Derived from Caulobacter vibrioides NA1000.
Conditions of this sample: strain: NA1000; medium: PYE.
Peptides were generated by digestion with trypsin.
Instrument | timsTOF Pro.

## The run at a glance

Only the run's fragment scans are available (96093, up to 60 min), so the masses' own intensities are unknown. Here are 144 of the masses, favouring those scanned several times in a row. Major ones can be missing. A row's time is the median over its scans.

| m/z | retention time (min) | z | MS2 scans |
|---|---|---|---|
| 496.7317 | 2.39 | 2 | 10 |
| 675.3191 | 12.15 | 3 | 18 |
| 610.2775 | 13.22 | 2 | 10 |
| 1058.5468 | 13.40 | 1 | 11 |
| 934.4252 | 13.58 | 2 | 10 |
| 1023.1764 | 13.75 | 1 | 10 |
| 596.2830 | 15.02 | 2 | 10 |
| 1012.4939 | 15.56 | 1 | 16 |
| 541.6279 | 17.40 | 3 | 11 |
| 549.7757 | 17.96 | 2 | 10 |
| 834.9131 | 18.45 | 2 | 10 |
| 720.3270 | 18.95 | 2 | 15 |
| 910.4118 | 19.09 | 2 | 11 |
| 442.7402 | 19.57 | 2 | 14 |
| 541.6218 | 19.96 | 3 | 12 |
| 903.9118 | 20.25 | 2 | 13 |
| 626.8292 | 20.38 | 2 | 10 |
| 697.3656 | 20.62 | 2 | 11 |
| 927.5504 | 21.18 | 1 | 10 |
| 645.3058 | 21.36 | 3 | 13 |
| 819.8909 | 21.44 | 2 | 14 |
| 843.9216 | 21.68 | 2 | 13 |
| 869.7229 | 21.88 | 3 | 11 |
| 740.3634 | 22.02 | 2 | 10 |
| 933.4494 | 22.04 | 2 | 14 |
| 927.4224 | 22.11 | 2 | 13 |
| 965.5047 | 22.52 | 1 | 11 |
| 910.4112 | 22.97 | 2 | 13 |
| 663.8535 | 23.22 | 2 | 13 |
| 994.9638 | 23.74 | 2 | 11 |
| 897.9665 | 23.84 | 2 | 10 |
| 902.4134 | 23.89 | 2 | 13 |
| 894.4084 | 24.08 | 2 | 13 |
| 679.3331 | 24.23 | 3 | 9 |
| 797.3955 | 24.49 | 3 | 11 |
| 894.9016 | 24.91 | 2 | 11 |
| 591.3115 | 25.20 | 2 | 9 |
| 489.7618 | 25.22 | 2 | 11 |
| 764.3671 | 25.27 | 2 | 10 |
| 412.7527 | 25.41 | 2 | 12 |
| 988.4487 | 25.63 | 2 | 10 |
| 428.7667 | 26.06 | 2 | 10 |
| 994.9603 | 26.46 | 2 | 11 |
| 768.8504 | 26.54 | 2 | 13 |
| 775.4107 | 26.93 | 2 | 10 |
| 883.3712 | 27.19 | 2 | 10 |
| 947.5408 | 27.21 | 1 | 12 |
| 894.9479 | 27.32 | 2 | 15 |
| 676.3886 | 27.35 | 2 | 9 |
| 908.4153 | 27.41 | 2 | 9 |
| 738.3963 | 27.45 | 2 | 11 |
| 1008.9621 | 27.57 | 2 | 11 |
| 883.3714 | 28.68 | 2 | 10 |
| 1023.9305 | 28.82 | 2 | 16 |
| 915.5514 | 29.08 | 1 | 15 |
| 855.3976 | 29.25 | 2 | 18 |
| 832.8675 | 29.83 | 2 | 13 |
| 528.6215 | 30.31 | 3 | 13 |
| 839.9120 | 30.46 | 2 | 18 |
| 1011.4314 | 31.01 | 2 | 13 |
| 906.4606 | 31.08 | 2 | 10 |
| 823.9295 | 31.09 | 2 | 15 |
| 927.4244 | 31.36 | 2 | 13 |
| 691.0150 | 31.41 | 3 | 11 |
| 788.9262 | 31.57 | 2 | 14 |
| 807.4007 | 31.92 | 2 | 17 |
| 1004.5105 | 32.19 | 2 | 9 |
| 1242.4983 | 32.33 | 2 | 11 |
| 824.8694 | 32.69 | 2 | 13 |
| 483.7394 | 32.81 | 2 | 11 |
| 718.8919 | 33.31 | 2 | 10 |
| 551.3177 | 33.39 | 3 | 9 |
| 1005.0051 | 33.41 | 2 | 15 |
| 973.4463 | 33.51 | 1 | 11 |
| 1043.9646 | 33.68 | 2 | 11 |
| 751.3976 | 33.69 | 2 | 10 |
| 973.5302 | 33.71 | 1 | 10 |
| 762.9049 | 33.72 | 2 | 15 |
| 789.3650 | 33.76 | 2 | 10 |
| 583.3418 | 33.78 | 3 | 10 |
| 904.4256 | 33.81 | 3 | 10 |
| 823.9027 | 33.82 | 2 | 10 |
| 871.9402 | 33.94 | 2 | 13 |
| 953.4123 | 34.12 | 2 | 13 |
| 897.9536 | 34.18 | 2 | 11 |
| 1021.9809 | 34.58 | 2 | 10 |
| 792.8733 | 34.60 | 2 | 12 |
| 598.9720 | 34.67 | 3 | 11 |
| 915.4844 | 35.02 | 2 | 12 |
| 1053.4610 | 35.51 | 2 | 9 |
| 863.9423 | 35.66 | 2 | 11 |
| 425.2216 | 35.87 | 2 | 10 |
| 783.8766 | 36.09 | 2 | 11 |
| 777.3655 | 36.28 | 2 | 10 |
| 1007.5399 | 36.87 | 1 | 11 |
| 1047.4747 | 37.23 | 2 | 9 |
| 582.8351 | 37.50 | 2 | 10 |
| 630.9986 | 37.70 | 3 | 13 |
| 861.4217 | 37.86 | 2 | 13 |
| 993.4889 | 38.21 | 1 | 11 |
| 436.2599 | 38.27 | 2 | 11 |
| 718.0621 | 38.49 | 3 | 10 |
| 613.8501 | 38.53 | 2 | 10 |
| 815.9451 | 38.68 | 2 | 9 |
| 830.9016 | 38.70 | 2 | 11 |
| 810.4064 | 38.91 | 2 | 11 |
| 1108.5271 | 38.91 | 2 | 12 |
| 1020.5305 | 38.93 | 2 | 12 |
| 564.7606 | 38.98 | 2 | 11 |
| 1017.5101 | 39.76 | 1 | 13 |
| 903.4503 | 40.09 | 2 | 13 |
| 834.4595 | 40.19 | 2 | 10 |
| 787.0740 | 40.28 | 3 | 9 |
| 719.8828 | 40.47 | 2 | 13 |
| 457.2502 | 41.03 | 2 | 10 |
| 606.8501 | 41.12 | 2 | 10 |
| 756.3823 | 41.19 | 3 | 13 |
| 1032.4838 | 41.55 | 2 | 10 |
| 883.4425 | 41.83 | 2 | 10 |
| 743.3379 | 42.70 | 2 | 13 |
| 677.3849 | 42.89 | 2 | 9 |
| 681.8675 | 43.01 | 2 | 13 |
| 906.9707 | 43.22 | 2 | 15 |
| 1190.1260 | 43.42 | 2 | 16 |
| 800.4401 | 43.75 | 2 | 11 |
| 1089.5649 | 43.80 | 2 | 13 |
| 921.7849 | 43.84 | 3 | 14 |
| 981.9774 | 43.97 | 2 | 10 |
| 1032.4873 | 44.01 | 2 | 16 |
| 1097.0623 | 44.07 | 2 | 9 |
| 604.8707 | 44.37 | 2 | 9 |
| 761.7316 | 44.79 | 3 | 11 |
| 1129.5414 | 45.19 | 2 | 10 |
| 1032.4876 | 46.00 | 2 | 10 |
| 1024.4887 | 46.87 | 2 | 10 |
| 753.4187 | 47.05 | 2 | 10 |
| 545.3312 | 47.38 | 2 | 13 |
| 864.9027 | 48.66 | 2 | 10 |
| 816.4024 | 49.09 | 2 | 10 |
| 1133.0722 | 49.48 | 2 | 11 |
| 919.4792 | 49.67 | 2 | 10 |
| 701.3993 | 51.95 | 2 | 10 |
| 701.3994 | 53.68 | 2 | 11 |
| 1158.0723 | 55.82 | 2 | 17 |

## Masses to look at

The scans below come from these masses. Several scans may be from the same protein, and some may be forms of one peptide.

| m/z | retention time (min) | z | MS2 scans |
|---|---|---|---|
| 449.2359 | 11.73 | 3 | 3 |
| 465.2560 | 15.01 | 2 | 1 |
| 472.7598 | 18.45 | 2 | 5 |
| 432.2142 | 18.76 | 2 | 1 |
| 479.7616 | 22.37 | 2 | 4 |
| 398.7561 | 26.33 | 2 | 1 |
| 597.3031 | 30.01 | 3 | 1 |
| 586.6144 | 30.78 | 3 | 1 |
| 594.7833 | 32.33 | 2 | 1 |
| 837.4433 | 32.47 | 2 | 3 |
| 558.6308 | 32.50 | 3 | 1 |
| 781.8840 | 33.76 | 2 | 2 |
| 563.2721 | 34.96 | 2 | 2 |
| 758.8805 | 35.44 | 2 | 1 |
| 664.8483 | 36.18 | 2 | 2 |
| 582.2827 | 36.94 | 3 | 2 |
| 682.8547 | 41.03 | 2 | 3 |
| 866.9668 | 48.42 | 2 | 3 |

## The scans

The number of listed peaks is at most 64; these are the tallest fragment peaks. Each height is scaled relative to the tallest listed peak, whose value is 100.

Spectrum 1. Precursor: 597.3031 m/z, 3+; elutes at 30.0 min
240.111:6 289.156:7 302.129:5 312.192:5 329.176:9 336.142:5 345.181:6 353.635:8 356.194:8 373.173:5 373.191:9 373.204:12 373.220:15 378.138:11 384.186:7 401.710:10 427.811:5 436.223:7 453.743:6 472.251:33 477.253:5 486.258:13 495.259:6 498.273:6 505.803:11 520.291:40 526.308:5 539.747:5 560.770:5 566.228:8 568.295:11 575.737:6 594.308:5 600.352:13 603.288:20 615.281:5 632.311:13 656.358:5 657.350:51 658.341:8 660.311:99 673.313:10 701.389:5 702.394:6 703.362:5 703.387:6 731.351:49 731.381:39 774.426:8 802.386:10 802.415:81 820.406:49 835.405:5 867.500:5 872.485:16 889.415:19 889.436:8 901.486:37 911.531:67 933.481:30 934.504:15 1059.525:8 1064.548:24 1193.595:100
Rank 1: ARQEFVAVSAAGMAPER
Match probability: 99%
From: Nitrogen assimilation regulatory protein ntrX (ntrX, A0A0H3C963)
Peak annotations: 472.251 y4, 603.288 y5, 660.311 y6, 731.351 y7, 802.386 y8, 889.415 y9, 1059.525 y11, 632.311 b5, 731.381 b6, 802.415 b7, 401.710 b7^2, 901.486 b8, 594.308 b12^2, 384.186 y3-NH3, 615.281 b5-NH3, 486.258 b9-NH3^2, 703.387 a6, 774.426 a7
Probable co-eluting peptide: GAMLYHFPTR [z=2] - 373.191 b4, 373.220 y3, 673.313 b6, 820.406 y6

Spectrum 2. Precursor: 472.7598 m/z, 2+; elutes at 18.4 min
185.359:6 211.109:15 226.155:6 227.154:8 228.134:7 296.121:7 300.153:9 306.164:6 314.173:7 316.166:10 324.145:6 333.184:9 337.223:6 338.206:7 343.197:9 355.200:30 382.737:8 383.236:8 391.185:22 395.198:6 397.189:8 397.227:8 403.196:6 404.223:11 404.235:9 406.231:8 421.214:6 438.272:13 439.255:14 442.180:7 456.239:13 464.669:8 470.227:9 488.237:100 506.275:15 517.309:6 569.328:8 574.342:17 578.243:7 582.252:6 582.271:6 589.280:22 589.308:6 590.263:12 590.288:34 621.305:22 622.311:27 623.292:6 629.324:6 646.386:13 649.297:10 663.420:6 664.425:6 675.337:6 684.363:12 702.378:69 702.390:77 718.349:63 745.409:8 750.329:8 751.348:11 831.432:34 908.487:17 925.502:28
Rank 1: LEGAGLATGR
Match probability: 99%
From: CoA-transferase family III protein (CCNA_03677, A0A0H3CE04)
Peak annotations: 333.184 y3, 404.223 y4, 517.309 y5, 574.342 y6, 702.390 y8, 831.432 y9, 300.153 b3, 316.166 y3-NH3

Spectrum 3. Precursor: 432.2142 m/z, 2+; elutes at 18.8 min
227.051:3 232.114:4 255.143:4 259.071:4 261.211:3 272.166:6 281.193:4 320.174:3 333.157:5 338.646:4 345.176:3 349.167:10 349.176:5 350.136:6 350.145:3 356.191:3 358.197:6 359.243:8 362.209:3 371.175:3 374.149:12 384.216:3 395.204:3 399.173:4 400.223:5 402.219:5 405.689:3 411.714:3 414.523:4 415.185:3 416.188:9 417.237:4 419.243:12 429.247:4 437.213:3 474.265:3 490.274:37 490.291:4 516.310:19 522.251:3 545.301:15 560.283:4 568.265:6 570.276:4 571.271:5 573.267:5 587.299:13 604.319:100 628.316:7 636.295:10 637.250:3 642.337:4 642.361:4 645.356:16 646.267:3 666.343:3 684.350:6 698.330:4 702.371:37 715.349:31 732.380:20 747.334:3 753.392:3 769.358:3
Rank 1: MQNAFPR
Match probability: 98%
From: CoA-transferase family III protein (CCNA_03677, A0A0H3CE04)
Peak annotations: 419.243 y3, 490.274 y4, 604.319 y5, 732.380 y6, 374.149 b3, 255.143 y2-NH3, 402.219 y3-NH3, 587.299 y5-NH3, 715.349 y6-NH3, 232.114 a2, 333.157 internal-NAF

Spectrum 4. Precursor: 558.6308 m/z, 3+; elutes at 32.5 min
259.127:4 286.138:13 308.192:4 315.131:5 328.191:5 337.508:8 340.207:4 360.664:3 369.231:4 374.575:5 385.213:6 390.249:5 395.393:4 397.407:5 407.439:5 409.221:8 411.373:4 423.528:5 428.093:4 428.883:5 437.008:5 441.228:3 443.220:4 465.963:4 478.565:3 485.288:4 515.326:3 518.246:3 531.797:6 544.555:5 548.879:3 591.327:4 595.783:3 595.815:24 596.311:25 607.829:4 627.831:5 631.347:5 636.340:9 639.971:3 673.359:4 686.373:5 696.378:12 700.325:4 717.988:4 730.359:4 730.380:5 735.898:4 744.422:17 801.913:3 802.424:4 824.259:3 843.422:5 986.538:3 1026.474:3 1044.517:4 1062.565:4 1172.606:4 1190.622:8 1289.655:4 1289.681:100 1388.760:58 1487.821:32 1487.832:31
Rank 1: ADVVVENFRPGTLEK
Match probability: 90%
From: CoA-transferase family III protein (CCNA_03677, A0A0H3CE04)
Peak annotations: 1190.622 y10, 595.815 y10^2, 1289.681 y11, 1388.760 y12, 1487.821 y13, 744.422 y13^2, 801.913 y14^2, 286.138 b3, 385.213 b4, 259.127 y2-NH3, 1172.606 y10-H2O, 636.340 y11-H2O^2, 686.373 y12-NH3^2, 735.898 y13-NH3^2, 328.191 internal-VVE, 596.311 y10^2 isotope

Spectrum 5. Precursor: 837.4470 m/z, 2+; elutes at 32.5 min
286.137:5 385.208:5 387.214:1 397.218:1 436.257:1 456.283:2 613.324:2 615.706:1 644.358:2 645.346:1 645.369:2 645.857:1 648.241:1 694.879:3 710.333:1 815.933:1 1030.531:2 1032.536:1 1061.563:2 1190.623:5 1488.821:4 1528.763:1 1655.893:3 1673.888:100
The same neutral mass as scan 4, at another charge and at about the same time. Shared peaks include scan 4's b3, b4 and y10.
Rank 1: ADVVVENFRPGTLEK
Match probability: 90%
From: CoA-transferase family III protein (CCNA_03677, A0A0H3CE04)
Peak annotations: 644.358 y6, 1061.563 y9, 1190.623 y10, 645.346 y11^2, 694.879 y12^2, 286.137 b3, 385.208 b4, 613.324 b6, 1030.531 b9, 710.333 b7-NH3, 1673.888 precursor

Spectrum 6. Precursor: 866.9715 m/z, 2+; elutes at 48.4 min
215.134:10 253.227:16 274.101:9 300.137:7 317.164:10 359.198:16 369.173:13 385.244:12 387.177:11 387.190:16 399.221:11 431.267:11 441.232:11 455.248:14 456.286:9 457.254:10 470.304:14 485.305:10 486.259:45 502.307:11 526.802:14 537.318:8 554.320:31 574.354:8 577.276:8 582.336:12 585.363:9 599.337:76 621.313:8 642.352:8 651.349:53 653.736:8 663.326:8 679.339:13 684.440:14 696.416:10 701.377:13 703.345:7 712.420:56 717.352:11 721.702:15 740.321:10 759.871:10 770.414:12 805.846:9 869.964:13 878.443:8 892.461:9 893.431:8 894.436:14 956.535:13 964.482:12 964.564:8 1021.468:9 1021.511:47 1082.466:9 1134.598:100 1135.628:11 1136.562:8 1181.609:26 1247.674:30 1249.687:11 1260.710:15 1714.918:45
Rank 1: SGELVLIGANQDTLFR
Match probability: 90%
From: CoA-transferase family III protein (CCNA_03677, A0A0H3CE04)
Peak annotations: 651.349 y5, 893.431 y7, 964.482 y8, 1021.511 y9, 1134.598 y10, 1247.674 y11, 274.101 b3, 387.190 b4, 486.259 b5, 599.337 b6, 712.420 b7, 369.173 b4-H2O, 399.221 internal-GELV

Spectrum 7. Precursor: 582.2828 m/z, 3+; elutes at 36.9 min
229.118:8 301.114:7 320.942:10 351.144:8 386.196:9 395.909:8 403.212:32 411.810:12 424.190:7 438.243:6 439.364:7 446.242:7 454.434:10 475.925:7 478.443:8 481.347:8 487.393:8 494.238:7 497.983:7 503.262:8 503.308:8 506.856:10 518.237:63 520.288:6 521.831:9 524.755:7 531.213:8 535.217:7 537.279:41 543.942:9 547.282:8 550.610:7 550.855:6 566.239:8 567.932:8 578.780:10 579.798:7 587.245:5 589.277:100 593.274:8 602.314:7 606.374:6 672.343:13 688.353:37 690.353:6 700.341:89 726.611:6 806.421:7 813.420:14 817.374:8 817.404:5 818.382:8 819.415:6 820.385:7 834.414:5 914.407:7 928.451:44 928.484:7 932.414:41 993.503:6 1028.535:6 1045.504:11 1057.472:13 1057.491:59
Rank 1: AHGGTLYLDEVADMPR
Match probability: 99%
From: Nitrogen assimilation regulatory protein ntrX (ntrX, A0A0H3C963)
Peak annotations: 403.212 y3, 518.237 y4, 589.277 y5, 688.353 y6, 817.374 y7, 932.414 y8, 1045.504 y9, 424.190 b5, 537.279 b6, 700.341 b7, 813.420 b8, 928.451 b9, 1057.491 b10, 578.780 b11^2, 914.407 y8-H2O, 672.343 a7, 229.118 internal-LD, 818.382 y7 isotope

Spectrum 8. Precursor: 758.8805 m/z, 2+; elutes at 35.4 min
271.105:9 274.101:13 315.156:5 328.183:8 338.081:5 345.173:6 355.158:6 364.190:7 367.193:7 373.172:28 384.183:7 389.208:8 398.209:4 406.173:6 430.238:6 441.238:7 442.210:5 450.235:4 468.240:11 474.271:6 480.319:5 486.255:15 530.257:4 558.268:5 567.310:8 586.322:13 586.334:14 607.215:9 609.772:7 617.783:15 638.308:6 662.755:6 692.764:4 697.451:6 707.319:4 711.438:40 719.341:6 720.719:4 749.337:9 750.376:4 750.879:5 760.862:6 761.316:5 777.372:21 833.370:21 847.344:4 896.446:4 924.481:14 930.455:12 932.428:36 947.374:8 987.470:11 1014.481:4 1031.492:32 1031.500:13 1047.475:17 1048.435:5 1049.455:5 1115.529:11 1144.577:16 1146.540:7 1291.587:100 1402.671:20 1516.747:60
Rank 1: SADVLVVDDEADIR
Match probability: 90%
From: Nitrogen assimilation regulatory protein ntrX (ntrX, A0A0H3C963)
Peak annotations: 474.271 y4, 833.370 y7, 932.428 y8, 1031.500 y9, 1144.577 y10, 274.101 b3, 373.172 b4, 486.255 b5, 1014.481 y9-NH3, 355.158 b4-H2O, 468.240 b5-H2O, 567.310 b6-H2O, 896.446 b9-H2O, 750.376 precursor-NH3^2, 1516.747 precursor, 750.879 precursor-NH3^2 isotope
Probable co-eluting peptide: NSSLQGGYFM[+15.9949]IGAR [z=2] - 530.257 b5, 930.455 y8, 987.470 y9, 1115.529 y10, 1402.671 y13

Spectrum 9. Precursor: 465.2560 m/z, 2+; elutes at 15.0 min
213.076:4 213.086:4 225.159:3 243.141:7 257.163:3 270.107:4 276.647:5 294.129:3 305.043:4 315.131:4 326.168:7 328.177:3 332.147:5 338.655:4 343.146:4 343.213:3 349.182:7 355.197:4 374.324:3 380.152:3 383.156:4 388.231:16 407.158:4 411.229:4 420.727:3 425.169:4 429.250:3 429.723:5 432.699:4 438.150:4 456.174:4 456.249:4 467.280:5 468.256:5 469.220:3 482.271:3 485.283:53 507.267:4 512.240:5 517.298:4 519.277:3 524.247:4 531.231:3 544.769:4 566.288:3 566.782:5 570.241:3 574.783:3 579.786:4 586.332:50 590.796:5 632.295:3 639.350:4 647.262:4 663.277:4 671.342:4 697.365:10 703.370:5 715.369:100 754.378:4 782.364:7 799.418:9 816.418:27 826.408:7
Rank 1: LTETPGGVR
Match probability: 99%
From: CoA-transferase family III protein (CCNA_03677, A0A0H3CE04)
Peak annotations: 388.231 y4, 485.283 y5, 243.141 y5^2, 586.332 y6, 715.369 y7, 816.418 y8, 257.163 y2-NH3, 468.256 y5-NH3, 697.365 y7-H2O, 349.182 y7-H2O^2, 326.168 b3-H2O, 456.249 precursor-H2O^2, 332.147 internal-TET

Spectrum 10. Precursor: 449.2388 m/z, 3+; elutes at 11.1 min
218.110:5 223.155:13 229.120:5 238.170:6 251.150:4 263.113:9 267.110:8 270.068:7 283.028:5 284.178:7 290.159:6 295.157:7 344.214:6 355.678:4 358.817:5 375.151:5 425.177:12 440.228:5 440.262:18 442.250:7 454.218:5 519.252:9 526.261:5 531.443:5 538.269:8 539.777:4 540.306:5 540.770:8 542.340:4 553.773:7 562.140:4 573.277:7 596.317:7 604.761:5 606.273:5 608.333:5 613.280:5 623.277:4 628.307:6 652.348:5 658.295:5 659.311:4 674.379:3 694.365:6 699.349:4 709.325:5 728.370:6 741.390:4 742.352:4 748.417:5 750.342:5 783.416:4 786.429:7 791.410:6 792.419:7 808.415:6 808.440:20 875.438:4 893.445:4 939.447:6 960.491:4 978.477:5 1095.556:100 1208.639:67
Rank 1: HITGEPDRPPAR
Match probability: 90%
From: CoA-transferase family III protein (CCNA_03677, A0A0H3CE04)
Peak annotations: 440.262 y4, 808.440 y7, 1095.556 y10, 1208.639 y11, 251.150 b2, 538.269 b5, 750.342 b7, 694.365 y6-NH3, 791.410 y7-NH3, 596.317 y11-NH3^2, 223.155 a2

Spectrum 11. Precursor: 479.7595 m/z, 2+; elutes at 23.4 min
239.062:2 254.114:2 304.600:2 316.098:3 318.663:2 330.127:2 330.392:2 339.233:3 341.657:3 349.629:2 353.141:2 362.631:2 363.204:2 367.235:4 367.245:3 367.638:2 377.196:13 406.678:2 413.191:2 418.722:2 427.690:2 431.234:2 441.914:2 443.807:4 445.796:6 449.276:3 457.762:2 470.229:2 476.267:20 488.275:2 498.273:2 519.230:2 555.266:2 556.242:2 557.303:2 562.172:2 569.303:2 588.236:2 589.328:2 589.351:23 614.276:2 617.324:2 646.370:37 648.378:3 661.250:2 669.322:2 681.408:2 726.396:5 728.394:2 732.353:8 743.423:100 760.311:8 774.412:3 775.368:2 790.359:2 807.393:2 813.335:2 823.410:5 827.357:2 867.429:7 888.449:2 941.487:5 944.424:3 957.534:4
Rank 1: TNPGLVMAR
Match probability: 99%
From: CoA-transferase family III protein (CCNA_03677, A0A0H3CE04)
Peak annotations: 377.196 y3, 476.267 y4, 589.351 y5, 646.370 y6, 743.423 y7, 726.396 y7-NH3, 353.141 b4-NH3, 367.235 internal-PGLV, 498.273 internal-PGLVM

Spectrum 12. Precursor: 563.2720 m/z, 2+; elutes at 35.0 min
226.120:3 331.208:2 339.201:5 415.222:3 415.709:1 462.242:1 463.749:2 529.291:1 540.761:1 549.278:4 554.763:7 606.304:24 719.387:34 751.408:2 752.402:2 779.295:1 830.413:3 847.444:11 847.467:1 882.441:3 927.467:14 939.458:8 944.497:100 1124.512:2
Rank 1: WGMGYEALAK
Match probability: 90%
From: CoA-transferase family III protein (CCNA_03677, A0A0H3CE04)
Peak annotations: 751.408 y7, 882.441 y8, 939.458 y9, 554.763 precursor-NH3^2

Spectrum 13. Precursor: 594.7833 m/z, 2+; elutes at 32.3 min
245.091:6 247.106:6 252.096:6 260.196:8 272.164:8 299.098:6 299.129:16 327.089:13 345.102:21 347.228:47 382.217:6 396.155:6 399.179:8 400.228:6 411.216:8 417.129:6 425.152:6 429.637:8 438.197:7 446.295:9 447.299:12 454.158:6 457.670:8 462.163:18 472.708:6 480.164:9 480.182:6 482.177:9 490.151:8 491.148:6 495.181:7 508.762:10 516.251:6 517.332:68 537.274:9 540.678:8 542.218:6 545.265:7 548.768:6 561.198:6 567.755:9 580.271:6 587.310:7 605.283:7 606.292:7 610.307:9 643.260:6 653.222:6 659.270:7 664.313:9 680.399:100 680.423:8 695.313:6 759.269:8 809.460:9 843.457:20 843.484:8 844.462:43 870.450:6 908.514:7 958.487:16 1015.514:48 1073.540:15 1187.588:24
Rank 1: not identified

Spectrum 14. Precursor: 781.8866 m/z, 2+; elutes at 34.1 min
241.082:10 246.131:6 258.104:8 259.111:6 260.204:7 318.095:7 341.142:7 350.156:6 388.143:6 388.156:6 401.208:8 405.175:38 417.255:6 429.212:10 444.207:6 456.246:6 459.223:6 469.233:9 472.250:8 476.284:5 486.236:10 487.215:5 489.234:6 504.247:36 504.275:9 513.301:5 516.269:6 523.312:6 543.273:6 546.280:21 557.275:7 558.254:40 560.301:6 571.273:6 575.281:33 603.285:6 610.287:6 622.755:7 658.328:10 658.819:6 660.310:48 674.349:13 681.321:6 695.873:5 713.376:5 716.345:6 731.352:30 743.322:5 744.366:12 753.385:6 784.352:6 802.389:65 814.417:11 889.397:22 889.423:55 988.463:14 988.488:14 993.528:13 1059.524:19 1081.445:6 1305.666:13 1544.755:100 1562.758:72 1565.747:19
Compared with scan 1, the neutral mass is about 227.13 Da lighter. Shared peaks include scan 1's y4, y5, y6, y7, y8, y9 and y11. Moved by the same mass: scan 1's b5 to 405.175 (b3 here), b6 to 504.247 (b4 here), b7 to 575.281 (b5 here), b8 to 674.349 (b6 here).
Rank 1: QEFVAVSAAGMAPER
Match probability: 99%
From: Nitrogen assimilation regulatory protein ntrX (ntrX, A0A0H3C963)
Peak annotations: 401.208 y3, 472.250 y4, 603.285 y5, 660.310 y6, 731.352 y7, 802.389 y8, 889.423 y9, 988.488 y10, 1059.524 y11, 1305.666 y13, 258.104 b2, 405.175 b3, 504.247 b4, 575.281 b5, 674.349 b6, 241.082 b2-NH3, 388.156 b3-NH3, 486.236 b4-H2O, 487.215 b4-NH3, 557.275 b5-H2O, 558.254 b5-NH3, 744.366 b7-NH3, 814.417 b8-H2O, 1562.758 precursor

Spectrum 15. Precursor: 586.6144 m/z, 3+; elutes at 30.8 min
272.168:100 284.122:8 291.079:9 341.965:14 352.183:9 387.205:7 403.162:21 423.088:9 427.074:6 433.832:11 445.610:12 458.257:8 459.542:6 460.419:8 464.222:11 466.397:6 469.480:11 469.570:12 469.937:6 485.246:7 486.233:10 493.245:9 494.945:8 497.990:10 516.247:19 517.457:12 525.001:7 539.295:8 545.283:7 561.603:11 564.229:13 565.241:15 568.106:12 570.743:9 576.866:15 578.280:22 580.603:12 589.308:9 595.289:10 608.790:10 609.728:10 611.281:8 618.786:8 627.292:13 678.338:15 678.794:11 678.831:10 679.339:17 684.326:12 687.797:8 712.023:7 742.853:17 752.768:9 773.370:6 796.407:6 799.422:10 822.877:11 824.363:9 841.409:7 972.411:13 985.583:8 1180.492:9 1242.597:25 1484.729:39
Rank 1: LC[+57.0215]ELMGRPDLADDPR
Match probability: 90%
From: CoA-transferase family III protein (CCNA_03677, A0A0H3CE04)
Peak annotations: 272.168 y2, 387.205 y3, 1242.597 y11, 678.338 y12^2, 1484.729 y13, 742.853 y13^2, 822.877 y14^2, 403.162 b3, 516.247 b4, 580.603 precursor-H2O^3

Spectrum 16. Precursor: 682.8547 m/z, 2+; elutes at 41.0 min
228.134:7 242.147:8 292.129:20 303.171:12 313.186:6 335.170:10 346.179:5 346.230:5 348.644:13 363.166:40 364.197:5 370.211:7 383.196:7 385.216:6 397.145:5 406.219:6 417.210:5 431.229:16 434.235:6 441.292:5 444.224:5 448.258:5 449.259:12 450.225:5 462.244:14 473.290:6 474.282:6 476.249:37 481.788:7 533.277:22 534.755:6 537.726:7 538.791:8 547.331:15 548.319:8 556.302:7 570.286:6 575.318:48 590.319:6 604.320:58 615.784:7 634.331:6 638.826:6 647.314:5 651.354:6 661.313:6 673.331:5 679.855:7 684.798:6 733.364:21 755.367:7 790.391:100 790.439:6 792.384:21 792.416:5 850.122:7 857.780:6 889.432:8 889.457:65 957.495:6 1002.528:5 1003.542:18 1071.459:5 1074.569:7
Rank 1: AGYALVGEAMGGLR
Match probability: 99%
From: CoA-transferase family III protein (CCNA_03677, A0A0H3CE04)
Peak annotations: 533.277 y5, 604.320 y6, 733.364 y7, 790.391 y8, 889.457 y9, 1002.528 y10, 292.129 b3, 363.166 b4, 476.249 b5, 575.318 b6, 385.216 y4-NH3, 638.826 y13-NH3^2, 335.170 a4, 448.258 a5, 228.134 internal-GGL

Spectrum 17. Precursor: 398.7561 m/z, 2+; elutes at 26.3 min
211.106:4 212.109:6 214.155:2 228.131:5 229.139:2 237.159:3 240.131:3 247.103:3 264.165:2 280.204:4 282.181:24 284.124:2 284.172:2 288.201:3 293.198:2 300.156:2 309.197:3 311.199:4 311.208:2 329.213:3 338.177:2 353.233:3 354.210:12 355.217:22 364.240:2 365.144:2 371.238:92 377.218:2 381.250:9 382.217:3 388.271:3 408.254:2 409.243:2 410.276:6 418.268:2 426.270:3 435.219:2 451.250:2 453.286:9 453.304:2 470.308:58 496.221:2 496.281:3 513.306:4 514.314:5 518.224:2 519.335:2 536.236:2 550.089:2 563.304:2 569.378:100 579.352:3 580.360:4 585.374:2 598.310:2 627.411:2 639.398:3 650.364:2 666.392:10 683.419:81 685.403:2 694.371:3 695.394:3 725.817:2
Rank 1: LNVVPVR
Match probability: 98%
From: Nitrogen assimilation regulatory protein ntrX (ntrX, A0A0H3C963)
Peak annotations: 371.238 y3, 470.308 y4, 569.378 y5, 683.419 y6, 228.131 b2, 426.270 b4, 354.210 y3-NH3, 666.392 y6-NH3, 211.106 b2-NH3, 409.243 b4-NH3

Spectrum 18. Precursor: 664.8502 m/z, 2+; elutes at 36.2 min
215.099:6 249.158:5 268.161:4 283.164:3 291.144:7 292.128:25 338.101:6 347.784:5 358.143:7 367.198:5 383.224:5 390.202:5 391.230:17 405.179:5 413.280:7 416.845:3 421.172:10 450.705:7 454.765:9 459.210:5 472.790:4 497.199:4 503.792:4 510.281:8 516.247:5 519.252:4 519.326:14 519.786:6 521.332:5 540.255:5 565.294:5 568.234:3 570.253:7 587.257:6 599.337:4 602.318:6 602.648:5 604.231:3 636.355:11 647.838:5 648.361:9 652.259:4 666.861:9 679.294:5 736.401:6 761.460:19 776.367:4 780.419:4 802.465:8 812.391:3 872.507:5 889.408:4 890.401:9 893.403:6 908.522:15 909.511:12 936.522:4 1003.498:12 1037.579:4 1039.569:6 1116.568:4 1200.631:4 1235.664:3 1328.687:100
Rank 1: GAYEFLEKPFK
Match probability: 99%
From: Nitrogen assimilation regulatory protein ntrX (ntrX, A0A0H3C963)
Peak annotations: 391.230 y3, 519.326 y4, 648.361 y5, 761.460 y6, 908.522 y7, 454.765 y7^2, 1037.579 y8, 1200.631 y9, 292.128 b3, 421.172 b4, 568.234 b5, 510.281 y8-H2O^2, 1328.687 precursor, 390.202 internal-EFL

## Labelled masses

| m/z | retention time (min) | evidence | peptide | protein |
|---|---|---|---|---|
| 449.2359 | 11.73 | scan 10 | HITGEPDRPPAR | CoA-transferase family III protein (A0A0H3CE04) |
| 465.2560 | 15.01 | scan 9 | LTETPGGVR | CoA-transferase family III protein (A0A0H3CE04) |
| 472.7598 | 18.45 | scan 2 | LEGAGLATGR | CoA-transferase family III protein (A0A0H3CE04) |
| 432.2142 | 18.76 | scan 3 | MQNAFPR | CoA-transferase family III protein (A0A0H3CE04) |
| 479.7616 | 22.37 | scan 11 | TNPGLVMAR | CoA-transferase family III protein (A0A0H3CE04) |
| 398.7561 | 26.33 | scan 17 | LNVVPVR | ntrX |
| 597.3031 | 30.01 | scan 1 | ARQEFVAVSAAGMAPER | ntrX |
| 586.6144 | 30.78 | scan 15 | LC[+57.0215]ELMGRPDLADDPR | CoA-transferase family III protein (A0A0H3CE04) |
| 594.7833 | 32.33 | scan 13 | not assigned | - |
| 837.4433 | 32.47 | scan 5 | ADVVVENFRPGTLEK | CoA-transferase family III protein (A0A0H3CE04) |
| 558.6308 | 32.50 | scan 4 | ADVVVENFRPGTLEK | CoA-transferase family III protein (A0A0H3CE04) |
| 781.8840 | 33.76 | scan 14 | QEFVAVSAAGMAPER | ntrX |
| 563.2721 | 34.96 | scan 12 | WGMGYEALAK | CoA-transferase family III protein (A0A0H3CE04) |
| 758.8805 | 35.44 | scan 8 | SADVLVVDDEADIR | ntrX |
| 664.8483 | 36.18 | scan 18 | GAYEFLEKPFK | ntrX |
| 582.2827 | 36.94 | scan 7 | AHGGTLYLDEVADMPR | ntrX |
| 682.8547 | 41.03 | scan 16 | AGYALVGEAMGGLR | CoA-transferase family III protein (A0A0H3CE04) |
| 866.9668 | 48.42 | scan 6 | SGELVLIGANQDTLFR | CoA-transferase family III protein (A0A0H3CE04) |

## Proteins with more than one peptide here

- Scans 1, 7, 8, 14, 17 and 18: 6 peptides of Nitrogen assimilation regulatory protein ntrX (ntrX, A0A0H3C963). These scans cover residues 2-15, 98-108, 190-206, 230-245 and 300-306 of its 462 residues.
- Scans 2, 3, 4, 5, 6, 9, 10, 11, 12, 15 and 16: 10 peptides of CoA-transferase family III protein (CCNA_03677, A0A0H3CE04). These scans cover residues 95-128, 142-167, 247-262, 264-278, 312-321 and 353-368 of its 403 residues.